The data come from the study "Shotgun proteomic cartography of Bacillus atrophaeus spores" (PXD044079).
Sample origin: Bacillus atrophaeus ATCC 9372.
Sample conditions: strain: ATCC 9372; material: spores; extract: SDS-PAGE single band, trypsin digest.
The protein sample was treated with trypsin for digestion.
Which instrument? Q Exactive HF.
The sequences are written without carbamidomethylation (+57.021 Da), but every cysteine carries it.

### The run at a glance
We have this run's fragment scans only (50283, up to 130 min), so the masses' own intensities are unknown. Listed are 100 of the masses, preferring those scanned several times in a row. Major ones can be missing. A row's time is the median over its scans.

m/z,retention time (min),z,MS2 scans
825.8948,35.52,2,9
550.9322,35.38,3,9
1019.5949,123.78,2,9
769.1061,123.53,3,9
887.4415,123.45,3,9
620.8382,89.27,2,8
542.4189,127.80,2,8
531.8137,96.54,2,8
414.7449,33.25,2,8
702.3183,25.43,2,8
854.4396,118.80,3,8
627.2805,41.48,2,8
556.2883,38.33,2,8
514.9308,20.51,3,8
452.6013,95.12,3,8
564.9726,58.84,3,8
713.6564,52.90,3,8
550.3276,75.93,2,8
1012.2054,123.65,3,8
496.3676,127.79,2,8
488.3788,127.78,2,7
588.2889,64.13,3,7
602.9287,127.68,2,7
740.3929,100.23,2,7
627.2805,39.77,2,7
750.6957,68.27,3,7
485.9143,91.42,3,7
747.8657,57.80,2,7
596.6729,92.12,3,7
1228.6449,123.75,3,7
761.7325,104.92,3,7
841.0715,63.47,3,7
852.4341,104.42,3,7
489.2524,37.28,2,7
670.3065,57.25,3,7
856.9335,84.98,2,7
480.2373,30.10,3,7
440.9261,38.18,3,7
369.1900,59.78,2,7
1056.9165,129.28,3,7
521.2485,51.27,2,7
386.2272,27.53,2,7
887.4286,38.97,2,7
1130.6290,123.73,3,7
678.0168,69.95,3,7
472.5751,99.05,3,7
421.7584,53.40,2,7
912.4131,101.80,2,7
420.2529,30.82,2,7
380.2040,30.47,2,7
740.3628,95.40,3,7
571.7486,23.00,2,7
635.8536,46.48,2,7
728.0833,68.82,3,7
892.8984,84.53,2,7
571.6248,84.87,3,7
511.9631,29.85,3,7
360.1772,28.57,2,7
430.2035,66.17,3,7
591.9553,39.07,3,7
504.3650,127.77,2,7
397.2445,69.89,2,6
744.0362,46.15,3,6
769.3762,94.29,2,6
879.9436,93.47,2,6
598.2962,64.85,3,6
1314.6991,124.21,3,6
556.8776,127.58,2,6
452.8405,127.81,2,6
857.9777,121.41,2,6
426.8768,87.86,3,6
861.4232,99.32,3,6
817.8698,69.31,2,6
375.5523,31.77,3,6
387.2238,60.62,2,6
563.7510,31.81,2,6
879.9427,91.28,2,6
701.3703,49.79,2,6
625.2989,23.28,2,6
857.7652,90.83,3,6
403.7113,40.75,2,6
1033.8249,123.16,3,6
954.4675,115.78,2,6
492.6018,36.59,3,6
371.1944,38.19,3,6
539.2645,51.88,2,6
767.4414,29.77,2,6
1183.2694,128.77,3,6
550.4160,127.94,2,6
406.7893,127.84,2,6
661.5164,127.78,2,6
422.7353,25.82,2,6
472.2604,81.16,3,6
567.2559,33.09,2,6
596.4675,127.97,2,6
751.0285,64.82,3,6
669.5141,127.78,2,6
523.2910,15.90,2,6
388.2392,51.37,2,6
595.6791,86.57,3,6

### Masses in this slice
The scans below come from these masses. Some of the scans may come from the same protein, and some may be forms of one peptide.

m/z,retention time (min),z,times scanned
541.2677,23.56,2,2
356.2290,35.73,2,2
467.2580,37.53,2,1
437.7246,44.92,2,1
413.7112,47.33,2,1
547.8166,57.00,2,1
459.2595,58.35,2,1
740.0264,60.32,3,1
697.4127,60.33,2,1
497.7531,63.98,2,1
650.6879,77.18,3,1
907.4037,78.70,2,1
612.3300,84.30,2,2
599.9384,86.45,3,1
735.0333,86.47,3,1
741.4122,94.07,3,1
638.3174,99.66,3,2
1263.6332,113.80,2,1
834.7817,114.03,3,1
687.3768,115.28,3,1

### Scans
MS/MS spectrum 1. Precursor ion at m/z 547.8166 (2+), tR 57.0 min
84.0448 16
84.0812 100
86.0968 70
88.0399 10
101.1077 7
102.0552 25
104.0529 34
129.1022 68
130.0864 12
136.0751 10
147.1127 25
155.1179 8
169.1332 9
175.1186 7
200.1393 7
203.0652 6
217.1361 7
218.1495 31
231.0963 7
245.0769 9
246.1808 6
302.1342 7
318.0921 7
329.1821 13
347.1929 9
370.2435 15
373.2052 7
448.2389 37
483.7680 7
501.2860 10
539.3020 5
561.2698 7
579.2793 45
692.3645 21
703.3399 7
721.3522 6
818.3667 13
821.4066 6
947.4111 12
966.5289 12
Matched peaks:
84.0812: Imm-K-NH3
129.1022: y1-H2O
147.1127: y1
130.0864: y1-NH3
966.5289: y8
88.0399: Imm-D
136.0751: Imm-Y
483.7680: y8++
101.1077: a1
246.1808: y2
539.3020: prec-NH3++
Candidate: KPVDFYVVK
Confidence in the match: 0.90
From: Phenylalanine--tRNA ligase beta subunit (pheT, A0ABM5LZQ7)

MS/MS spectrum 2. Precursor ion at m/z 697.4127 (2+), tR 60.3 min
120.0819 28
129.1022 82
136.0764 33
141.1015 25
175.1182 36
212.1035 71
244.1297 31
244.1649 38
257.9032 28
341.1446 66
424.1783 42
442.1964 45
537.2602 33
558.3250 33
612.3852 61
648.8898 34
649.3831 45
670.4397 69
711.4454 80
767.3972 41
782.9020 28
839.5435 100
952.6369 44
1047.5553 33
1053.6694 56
Matched peaks:
839.5435: y8
711.4454: y7
212.1035: b2
341.1446: b3
612.3852: y6
1053.6694: y10
442.1964: b4
952.6369: y9
424.1783: b4-H2O
175.1182: y1
648.8898: y12++
537.2602: b5-H2O
Candidate: PNETIKVVIAGPR
Confidence in the match: 0.99
From: 4-hydroxy-tetrahydrodipicolinate reductase (dapB, A0ABM5LYF8)

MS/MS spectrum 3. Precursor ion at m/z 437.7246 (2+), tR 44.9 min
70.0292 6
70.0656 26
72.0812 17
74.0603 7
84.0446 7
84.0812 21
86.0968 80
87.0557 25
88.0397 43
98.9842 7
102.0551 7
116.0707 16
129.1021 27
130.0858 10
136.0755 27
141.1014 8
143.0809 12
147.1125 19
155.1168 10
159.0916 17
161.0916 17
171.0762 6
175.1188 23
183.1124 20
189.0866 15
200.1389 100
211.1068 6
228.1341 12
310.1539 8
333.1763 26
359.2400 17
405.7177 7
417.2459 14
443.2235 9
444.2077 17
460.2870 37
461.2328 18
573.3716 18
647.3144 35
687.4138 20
Matched peaks:
200.1389: a2
86.0968: Imm-L/I
647.3144: y5
129.1021: y1-H2O
333.1763: y3
87.0557: a1
84.0812: Imm-K-NH3
147.1125: y1
461.2328: y4
159.0916: Imm-W
444.2077: y4-NH3
228.1341: b2
130.0858: y1-NH3
443.2235: y4-H2O
84.0446: Imm-E-H2O
102.0551: Imm-E
211.1068: b2-NH3
Candidate: NLWQGEK
Confidence in the match: 0.99
From: Phenylalanine--tRNA ligase beta subunit (pheT, A0ABM5LZQ7)

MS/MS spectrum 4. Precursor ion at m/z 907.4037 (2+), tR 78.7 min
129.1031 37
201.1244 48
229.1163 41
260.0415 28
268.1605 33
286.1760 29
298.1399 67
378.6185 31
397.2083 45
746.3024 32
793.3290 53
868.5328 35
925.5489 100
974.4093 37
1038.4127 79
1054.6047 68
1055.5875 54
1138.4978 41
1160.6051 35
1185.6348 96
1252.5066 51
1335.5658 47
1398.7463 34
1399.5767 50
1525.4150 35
Matched peaks:
1038.4127: y8
298.1399: b3-H2O
1252.5066: y10
1399.5767: y11
201.1244: a2
397.2083: b4-H2O
229.1163: b2
974.4093: y8-CH4SO
129.1031: y1-H2O
746.3024: y6
286.1760: int. VSV
Candidate: EVSVFDVYEGEHM(ox)EK
Confidence in the match: 0.90
From: Phenylalanine--tRNA ligase beta subunit (pheT, A0ABM5LZQ7)

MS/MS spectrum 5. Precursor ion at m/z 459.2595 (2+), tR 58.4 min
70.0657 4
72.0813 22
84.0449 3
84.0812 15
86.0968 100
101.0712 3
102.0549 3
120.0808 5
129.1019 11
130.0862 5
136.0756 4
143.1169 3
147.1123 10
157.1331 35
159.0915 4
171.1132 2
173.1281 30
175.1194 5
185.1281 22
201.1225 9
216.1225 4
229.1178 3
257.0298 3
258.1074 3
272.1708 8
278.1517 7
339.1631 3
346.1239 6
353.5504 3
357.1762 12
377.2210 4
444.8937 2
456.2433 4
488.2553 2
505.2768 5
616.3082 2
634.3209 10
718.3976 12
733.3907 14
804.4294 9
Matched peaks:
86.0968: Imm-L/I
157.1331: a2
72.0813: Imm-V
185.1281: b2
84.0812: Imm-K-NH3
733.3907: y6
357.1762: int. VEQ
129.1019: y1-H2O
634.3209: y5
147.1123: y1
804.4294: y7
201.1225: int. VE-CO
278.1517: y2
505.2768: y4
130.0862: y1-NH3
377.2210: y3
456.2433: int. VEQV
84.0449: Imm-E-H2O
101.0712: Imm-Q
102.0549: Imm-E
258.1074: int. EQ
229.1178: int. VE
143.1169: int. AV-CO
339.1631: int. VEQ-H2O
616.3082: y5-H2O
488.2553: y4-NH3
171.1132: int. AV
Candidate: LAVEQVMK
Confidence in the match: 0.99
From: 4-hydroxy-tetrahydrodipicolinate reductase (dapB, A0ABM5LYF8)

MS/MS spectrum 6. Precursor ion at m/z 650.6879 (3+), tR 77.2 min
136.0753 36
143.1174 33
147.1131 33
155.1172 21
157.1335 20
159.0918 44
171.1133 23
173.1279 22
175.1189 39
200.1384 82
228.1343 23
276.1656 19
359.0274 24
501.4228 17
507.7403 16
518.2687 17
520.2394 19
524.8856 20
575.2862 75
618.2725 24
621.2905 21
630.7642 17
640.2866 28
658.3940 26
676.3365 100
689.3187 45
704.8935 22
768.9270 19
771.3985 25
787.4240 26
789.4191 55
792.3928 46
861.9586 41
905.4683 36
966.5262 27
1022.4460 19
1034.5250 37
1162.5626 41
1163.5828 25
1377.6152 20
Matched peaks:
200.1384: a2
159.0918: Imm-W
861.9586: y14++
136.0753: Imm-Y
147.1131: y1
966.5262: y8
228.1343: b2
704.8935: y12++
173.1279: y3++
768.9270: y13++
Candidate: NLWQGEKKPVDFYVVK
Confidence in the match: 0.90
From: Phenylalanine--tRNA ligase beta subunit (pheT, A0ABM5LZQ7)
Apparently also in the isolation window: LAGEHGINLEQITGTGAGGR, 3+, precursor 651.00. Ions: y1 175.1189, y6 518.2687, y7 575.2862, y8 676.3365, y9 789.4191, b8 792.3928, b10 1034.5250

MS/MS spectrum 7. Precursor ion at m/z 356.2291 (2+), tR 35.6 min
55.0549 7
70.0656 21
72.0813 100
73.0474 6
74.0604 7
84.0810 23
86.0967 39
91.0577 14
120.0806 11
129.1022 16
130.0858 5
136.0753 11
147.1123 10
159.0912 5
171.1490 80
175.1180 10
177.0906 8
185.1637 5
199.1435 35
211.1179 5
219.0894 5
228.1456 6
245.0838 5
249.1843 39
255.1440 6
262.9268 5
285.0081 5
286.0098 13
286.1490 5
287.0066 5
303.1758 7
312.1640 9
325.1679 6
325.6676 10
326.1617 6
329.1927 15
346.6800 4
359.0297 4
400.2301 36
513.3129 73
Matched peaks:
72.0813: Imm-V
171.1490: a2
513.3129: y5
86.0967: Imm-L/I
400.2301: y4
199.1435: b2
70.0656: Imm-P
329.1927: y3
175.1180: y1
312.1640: y3-NH3
255.1440: y2-NH3
Candidate: VVIAGPR
Confidence in the match: 0.99
From: 4-hydroxy-tetrahydrodipicolinate reductase (dapB, A0ABM5LYF8)

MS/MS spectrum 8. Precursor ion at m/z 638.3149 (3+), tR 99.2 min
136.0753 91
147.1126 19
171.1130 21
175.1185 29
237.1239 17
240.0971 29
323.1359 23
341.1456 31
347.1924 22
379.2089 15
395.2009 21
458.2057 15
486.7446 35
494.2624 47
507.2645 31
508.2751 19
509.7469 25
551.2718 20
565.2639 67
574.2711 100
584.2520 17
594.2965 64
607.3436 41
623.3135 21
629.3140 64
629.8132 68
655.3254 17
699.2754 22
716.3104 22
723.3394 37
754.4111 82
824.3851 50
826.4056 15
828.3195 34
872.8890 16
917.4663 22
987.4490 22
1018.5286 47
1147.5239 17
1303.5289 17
Matched peaks: -
Candidate: unknown
Some peaks fit a peptide that may have been co-isolated: GNPTVEVEVYTESGAFGR, 3+, precursor 637.97. Ions: y1 175.1185, y3 379.2089, y5 507.2645, y6 594.2965, y7 723.3394, y8 824.3851, y9 987.4490

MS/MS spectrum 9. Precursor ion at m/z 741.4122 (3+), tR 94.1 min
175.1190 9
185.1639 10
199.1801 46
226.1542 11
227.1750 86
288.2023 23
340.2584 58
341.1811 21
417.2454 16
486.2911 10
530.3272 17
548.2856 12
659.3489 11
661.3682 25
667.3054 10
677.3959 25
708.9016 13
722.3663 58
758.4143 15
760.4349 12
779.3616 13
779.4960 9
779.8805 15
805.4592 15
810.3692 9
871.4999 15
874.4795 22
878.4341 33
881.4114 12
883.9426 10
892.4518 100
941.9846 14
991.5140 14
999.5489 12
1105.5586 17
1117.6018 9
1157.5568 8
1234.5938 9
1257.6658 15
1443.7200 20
Matched peaks:
892.4518: y15++
227.1750: b2
722.3663: y12++
340.2584: b3
199.1801: a2
661.3682: y5
288.2023: y2
874.4795: y7
341.1811: int. PKD
1443.7200: y12
417.2454: y3
779.8805: y13++
941.9846: y16++
760.4349: y6
548.2856: y4
226.1542: int. PK
883.9426: y15-NH3++
667.3054: int. PKDPND
779.4960: b7
1117.6018: y9
175.1190: y1
Candidate: LLLVPKDPNDDKNVIMEIR
Confidence in the match: 0.99
From: Peptide chain release factor 1 (prfA, A0ABM5M258)

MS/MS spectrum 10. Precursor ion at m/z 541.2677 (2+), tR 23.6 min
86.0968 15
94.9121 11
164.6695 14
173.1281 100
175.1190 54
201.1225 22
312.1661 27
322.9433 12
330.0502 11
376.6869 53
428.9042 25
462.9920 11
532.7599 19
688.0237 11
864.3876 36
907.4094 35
Matched peaks:
173.1281: a2
175.1190: y1
376.6869: y5++
864.3876: y6-NH3
907.4094: b7
312.1661: y4++
201.1225: b2
86.0968: Imm-L/I
Candidate: SIEERYER
Confidence in the match: 0.80
From: Peptide chain release factor 1 (prfA, A0ABM5M258), if the peptide is right

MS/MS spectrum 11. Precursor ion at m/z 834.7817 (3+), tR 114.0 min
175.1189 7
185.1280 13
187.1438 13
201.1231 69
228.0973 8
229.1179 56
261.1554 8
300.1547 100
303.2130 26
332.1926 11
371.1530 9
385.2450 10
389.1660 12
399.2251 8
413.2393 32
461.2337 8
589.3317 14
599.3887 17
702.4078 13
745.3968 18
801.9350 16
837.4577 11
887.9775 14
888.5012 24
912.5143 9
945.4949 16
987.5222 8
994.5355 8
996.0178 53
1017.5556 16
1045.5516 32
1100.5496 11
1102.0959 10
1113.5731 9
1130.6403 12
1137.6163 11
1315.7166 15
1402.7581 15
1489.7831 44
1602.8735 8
Matched peaks:
300.1547: b3
201.1231: a2
229.1179: b2
996.0178: y20++
1489.7831: y15
413.2393: b4
1045.5516: y21++
745.3968: y15++
801.9350: y16++
1017.5556: y10
945.4949: y19++
1402.7581: y14
1315.7166: y13
589.3317: y6
887.9775: y18++
185.1280: int. IA
702.4078: y7
389.1660: int. TDTA
1130.6403: y11
837.4577: y17++
1137.6163: y23++
332.1926: y4
1102.0959: y22++
385.2450: a4
1602.8735: y16
461.2337: y5
261.1554: y3
Candidate: DIALVTDTAISSGQLESVIKEAGGK
Confidence in the match: 0.99
From: Phenylalanine--tRNA ligase beta subunit (pheT, A0ABM5LZQ7)

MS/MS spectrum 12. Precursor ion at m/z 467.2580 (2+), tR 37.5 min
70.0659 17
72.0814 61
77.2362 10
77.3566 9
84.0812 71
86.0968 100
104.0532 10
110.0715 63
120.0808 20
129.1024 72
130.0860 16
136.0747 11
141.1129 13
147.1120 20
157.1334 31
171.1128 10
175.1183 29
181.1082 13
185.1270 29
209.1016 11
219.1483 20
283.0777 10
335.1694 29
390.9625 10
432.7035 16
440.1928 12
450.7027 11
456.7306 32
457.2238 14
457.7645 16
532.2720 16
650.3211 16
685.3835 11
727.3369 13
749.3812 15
Against scan 5, the neutral mass is about 16.00 Da heavier. Recurring here: that scan's b2 and y1. Shifted by that mass: scan 5's y5 to 650.3211, y6 to 749.3812.
Matched peaks:
86.0968: Imm-L/I
129.1024: y1-H2O
84.0812: Imm-K-NH3
72.0814: Imm-V
157.1334: a2
185.1270: b2
147.1120: y1
130.0860: y1-NH3
650.3211: y5
749.3812: y6
685.3835: y6-CH4SO
104.0532: Imm-M
Candidate: LAVEQVM(ox)K
Confidence in the match: 0.90
From: 4-hydroxy-tetrahydrodipicolinate reductase (dapB, A0ABM5LYF8)

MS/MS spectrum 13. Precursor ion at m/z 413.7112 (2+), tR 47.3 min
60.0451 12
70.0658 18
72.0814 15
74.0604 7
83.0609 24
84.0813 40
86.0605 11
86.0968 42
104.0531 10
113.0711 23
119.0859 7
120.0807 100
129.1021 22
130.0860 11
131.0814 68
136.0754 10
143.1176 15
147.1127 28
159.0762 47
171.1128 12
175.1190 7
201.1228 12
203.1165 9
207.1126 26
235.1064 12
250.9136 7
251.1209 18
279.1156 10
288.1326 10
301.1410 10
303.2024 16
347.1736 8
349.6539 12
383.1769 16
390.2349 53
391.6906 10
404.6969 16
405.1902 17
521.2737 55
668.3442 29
Matched peaks:
120.0807: Imm-F
131.0814: a2
521.2737: y5
390.2349: y4
159.0762: b2
84.0813: Imm-K-NH3
668.3442: y6
147.1127: y1
207.1126: int. SF-CO
129.1021: y1-H2O
251.1209: int. FM-CO
303.2024: y3
72.0814: Imm-V
60.0451: Imm-S
235.1064: int. SF
130.0860: y1-NH3
279.1156: int. FM
288.1326: b3-H2O
104.0531: Imm-M
Candidate: ASFMSGVK
Confidence in the match: 0.99
From: 4-hydroxy-tetrahydrodipicolinate reductase (dapB, A0ABM5LYF8)

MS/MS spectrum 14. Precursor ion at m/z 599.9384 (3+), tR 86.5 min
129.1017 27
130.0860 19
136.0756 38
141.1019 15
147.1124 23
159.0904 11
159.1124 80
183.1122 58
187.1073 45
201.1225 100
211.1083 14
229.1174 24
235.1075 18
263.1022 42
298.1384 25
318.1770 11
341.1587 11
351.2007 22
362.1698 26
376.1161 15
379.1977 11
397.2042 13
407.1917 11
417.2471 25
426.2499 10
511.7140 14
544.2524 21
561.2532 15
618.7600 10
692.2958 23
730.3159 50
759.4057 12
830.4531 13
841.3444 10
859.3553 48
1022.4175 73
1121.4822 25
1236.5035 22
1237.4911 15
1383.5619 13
Compared with scan 4, this peptide measures about 16.00 Da lighter. Recurring here: scan 4's b2. Shifted by that mass: scan 4's y6 to 730.3159, y8 to 1022.4175, y10 to 1236.5035.
Matched peaks:
201.1225: a2
159.1124: int. VS-CO
1022.4175: y8
730.3159: y6
859.3553: y7
187.1073: int. VS
263.1022: int. FD
136.0756: Imm-Y
129.1017: y1-H2O
362.1698: int. VFD
1121.4822: y9
298.1384: b3-H2O
229.1174: b2
147.1124: y1
692.2958: y11++
1236.5035: y10
544.2524: y4
130.0860: y1-NH3
235.1075: int. FD-CO
561.2532: y9++
511.7140: y8++
211.1083: b2-H2O
397.2042: b4-H2O
407.1917: y3
841.3444: y7-H2O
618.7600: y10++
Candidate: EVSVFDVYEGEHMEK
Confidence in the match: 0.99
From: Phenylalanine--tRNA ligase beta subunit (pheT, A0ABM5LZQ7)

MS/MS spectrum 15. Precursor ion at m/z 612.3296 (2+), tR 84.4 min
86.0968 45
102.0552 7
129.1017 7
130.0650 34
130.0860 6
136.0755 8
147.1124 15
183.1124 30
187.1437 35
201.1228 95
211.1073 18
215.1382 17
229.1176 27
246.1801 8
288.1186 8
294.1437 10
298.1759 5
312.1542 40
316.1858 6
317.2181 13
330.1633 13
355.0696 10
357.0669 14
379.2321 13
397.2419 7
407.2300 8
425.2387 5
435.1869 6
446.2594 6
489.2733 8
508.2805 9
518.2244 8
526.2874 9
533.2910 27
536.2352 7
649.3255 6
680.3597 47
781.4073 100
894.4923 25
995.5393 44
Matched peaks: -
Candidate: no confident match

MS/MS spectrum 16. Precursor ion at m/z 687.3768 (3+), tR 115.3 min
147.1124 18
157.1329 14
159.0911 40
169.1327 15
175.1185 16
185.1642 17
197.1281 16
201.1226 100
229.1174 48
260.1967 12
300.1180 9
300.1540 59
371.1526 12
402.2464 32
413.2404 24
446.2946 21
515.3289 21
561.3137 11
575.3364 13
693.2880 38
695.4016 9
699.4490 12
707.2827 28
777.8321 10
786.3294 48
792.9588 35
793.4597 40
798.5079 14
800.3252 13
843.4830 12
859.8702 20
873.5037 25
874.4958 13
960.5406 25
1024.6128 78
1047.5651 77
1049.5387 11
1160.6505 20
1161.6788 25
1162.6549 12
Compared with scan 11, the neutral mass is about 442.21 Da lighter. Shared peaks include that scan's b2, b3 and b4. Moved by the same mass: scan 11's y6 to 147.1124 (y1 here), y7 to 260.1967 (y2 here), y10 to 575.3364 (y5 here), y13 to 873.5037 (y8 here), y14 to 960.5406 (y9 here).
Matched peaks:
201.1226: a2
1047.5651: y10
300.1540: b3
229.1174: b2
873.5037: y8
960.5406: y9
413.2404: b4
446.2946: y4
1160.6505: y11
147.1124: y1
575.3364: y5
260.1967: y2
Candidate: DIALVTDTAISSGQLESVIK
Confidence in the match: 0.99
From: Phenylalanine--tRNA ligase beta subunit (pheT, A0ABM5LZQ7)

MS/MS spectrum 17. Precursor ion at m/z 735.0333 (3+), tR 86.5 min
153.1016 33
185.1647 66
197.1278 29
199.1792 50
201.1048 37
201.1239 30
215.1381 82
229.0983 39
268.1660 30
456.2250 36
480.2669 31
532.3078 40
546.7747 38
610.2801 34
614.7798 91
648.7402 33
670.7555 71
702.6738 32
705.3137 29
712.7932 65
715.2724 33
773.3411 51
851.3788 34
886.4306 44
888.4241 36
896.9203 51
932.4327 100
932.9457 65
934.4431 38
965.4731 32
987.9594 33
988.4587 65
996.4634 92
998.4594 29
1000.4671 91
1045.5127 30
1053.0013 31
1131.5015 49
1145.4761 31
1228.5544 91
Matched peaks:
988.4587: y18-NH3++
532.3078: y5
851.3788: y8
987.9594: y18-H2O++
480.2669: b9++
1145.4761: y10
1045.5127: y19++
268.1660: b3
998.4594: y9
Candidate: LPGLIAHQEVM(ox)FGM(ox)DGQSLK
Confidence in the match: 0.90
From: 4-hydroxy-tetrahydrodipicolinate reductase (dapB, A0ABM5LYF8)
Apparently also in the isolation window: EIPMNLYYGNEK, 2+, precursor 735.85. Ions: y5 610.2801, y6 773.3411, y7 886.4306, y8 1000.4671

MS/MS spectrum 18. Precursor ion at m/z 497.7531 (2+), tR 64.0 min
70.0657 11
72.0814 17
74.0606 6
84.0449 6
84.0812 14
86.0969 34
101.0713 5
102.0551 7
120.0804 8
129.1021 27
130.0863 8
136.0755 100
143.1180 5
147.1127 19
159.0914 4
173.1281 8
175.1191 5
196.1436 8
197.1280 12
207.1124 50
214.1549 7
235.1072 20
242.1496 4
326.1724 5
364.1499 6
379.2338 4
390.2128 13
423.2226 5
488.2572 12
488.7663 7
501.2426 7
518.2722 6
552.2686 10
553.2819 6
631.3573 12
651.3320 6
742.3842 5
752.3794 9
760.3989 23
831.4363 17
Matched peaks:
136.0755: Imm-Y
207.1124: a2
86.0969: Imm-L/I
129.1021: y1-H2O
760.3989: y6
235.1072: b2
147.1127: y1
831.4363: y7
84.0812: Imm-K-NH3
390.2128: y3
631.3573: y5
130.0863: y1-NH3
501.2426: y4-NH3
102.0551: Imm-E
84.0449: Imm-E-H2O
518.2722: y4
364.1499: b3
101.0713: Imm-Q
742.3842: y6-H2O
159.0914: Imm-W
Candidate: YAELQGWK
Confidence in the match: 0.99
From: Peptide chain release factor 1 (prfA, A0ABM5M258)
Apparently also in the isolation window: QLTVEFEK, 2+, precursor 497.27. Ions: b2 242.1496, y3 423.2226, y4 552.2686, y5 651.3320, y6 752.3794

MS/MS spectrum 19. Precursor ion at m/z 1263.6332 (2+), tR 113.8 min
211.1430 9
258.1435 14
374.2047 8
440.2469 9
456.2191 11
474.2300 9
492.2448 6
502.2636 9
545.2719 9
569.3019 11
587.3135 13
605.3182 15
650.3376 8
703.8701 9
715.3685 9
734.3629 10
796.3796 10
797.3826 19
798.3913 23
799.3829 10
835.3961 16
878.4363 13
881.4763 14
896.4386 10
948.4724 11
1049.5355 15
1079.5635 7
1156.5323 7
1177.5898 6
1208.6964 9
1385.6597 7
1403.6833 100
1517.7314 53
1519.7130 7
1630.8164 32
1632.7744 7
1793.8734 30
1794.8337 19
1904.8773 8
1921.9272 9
Matched peaks:
1403.6833: y12
1517.7314: y13
1630.8164: y14
1793.8734: y15
835.3961: y7
605.3182: b6
1049.5355: y9
258.1435: b3
587.3135: b6-H2O
878.4363: b8-H2O
948.4724: y8
896.4386: b8
734.3629: y6
1921.9272: b17
474.2300: b5-H2O
715.3685: b7-H2O
1904.8773: y16-NH3
1385.6597: y12-H2O
492.2448: b5
1177.5898: y10
Candidate: SVAFSLQYLNPEQTLTEEEVTK
Confidence in the match: 0.99
From: Phenylalanine--tRNA ligase beta subunit (pheT, A0ABM5LZQ7)

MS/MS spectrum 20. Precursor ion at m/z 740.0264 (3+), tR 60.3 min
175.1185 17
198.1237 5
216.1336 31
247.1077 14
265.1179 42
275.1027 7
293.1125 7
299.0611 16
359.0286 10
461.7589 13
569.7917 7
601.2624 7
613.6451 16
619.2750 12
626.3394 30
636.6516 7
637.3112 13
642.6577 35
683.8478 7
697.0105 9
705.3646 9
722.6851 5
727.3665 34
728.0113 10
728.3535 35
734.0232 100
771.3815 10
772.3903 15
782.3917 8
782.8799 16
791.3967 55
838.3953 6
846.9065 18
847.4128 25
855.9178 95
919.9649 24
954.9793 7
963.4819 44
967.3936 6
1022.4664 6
Matched peaks:
734.0232: prec-H2O+++
855.9178: y14++
791.3967: y13++
963.4819: y16++
265.1179: a2
642.6577: y16+++
727.3665: y12++
216.1336: int. SK
626.3394: y10++
847.4128: y14-NH3++
919.9649: y15++
846.9065: y14-H2O++
175.1185: y1
613.6451: y15+++
782.8799: y13-NH3++
461.7589: y7++
619.2750: b5-H2O
697.0105: y17+++
705.3646: y5-NH3
782.3917: y13-H2O++
569.7917: y9++
683.8478: y11++
293.1125: b2
275.1027: b2-H2O
967.3936: b8
1022.4664: b17++
198.1237: int. SK-H2O
Candidate: EYSKEQSDISETVEVYRR
Confidence in the match: 0.99
From: Peptide chain release factor 1 (prfA, A0ABM5M258)

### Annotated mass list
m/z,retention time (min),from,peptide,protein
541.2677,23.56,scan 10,SIEERYER (uncertain),"prfA, if the peptide is right"
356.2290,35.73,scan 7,VVIAGPR,dapB
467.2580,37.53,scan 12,LAVEQVM(ox)K,dapB
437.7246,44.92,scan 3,NLWQGEK,pheT
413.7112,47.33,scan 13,ASFMSGVK,dapB
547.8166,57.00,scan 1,KPVDFYVVK,pheT
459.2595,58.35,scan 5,LAVEQVMK,dapB
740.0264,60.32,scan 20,EYSKEQSDISETVEVYRR,prfA
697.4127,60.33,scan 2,PNETIKVVIAGPR,dapB
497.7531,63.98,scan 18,YAELQGWK,prfA
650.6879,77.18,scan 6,NLWQGEKKPVDFYVVK,pheT
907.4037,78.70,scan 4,EVSVFDVYEGEHM(ox)EK,pheT
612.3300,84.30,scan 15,unknown,-
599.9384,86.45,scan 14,EVSVFDVYEGEHMEK,pheT
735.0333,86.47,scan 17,LPGLIAHQEVM(ox)FGM(ox)DGQSLK,dapB
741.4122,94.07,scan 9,LLLVPKDPNDDKNVIMEIR,prfA
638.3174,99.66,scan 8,unknown,-
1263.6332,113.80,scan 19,SVAFSLQYLNPEQTLTEEEVTK,pheT
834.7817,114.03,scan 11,DIALVTDTAISSGQLESVIKEAGGK,pheT
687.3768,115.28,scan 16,DIALVTDTAISSGQLESVIK,pheT

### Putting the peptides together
- Scans 1, 3, 4, 6, 11, 14, 16 and 19: 7 peptides of Phenylalanine--tRNA ligase beta subunit (pheT, A0ABM5LZQ7). These scans cover residues 611-626, 718-742, 746-760 and 764-785 of its 804 residues.
- Scans 2, 5, 7, 12, 13 and 17: 5 peptides of 4-hydroxy-tetrahydrodipicolinate reductase (dapB, A0ABM5LYF8). These scans cover residues 2-14, 211-230 and 239-254 of its 267 residues.
- Scans 9, 18 and 20: 3 peptides of Peptide chain release factor 1 (prfA, A0ABM5M258). These scans cover residues 33-50, 97-115 and 137-144 of its 356 residues. Scan 10 may belong here too.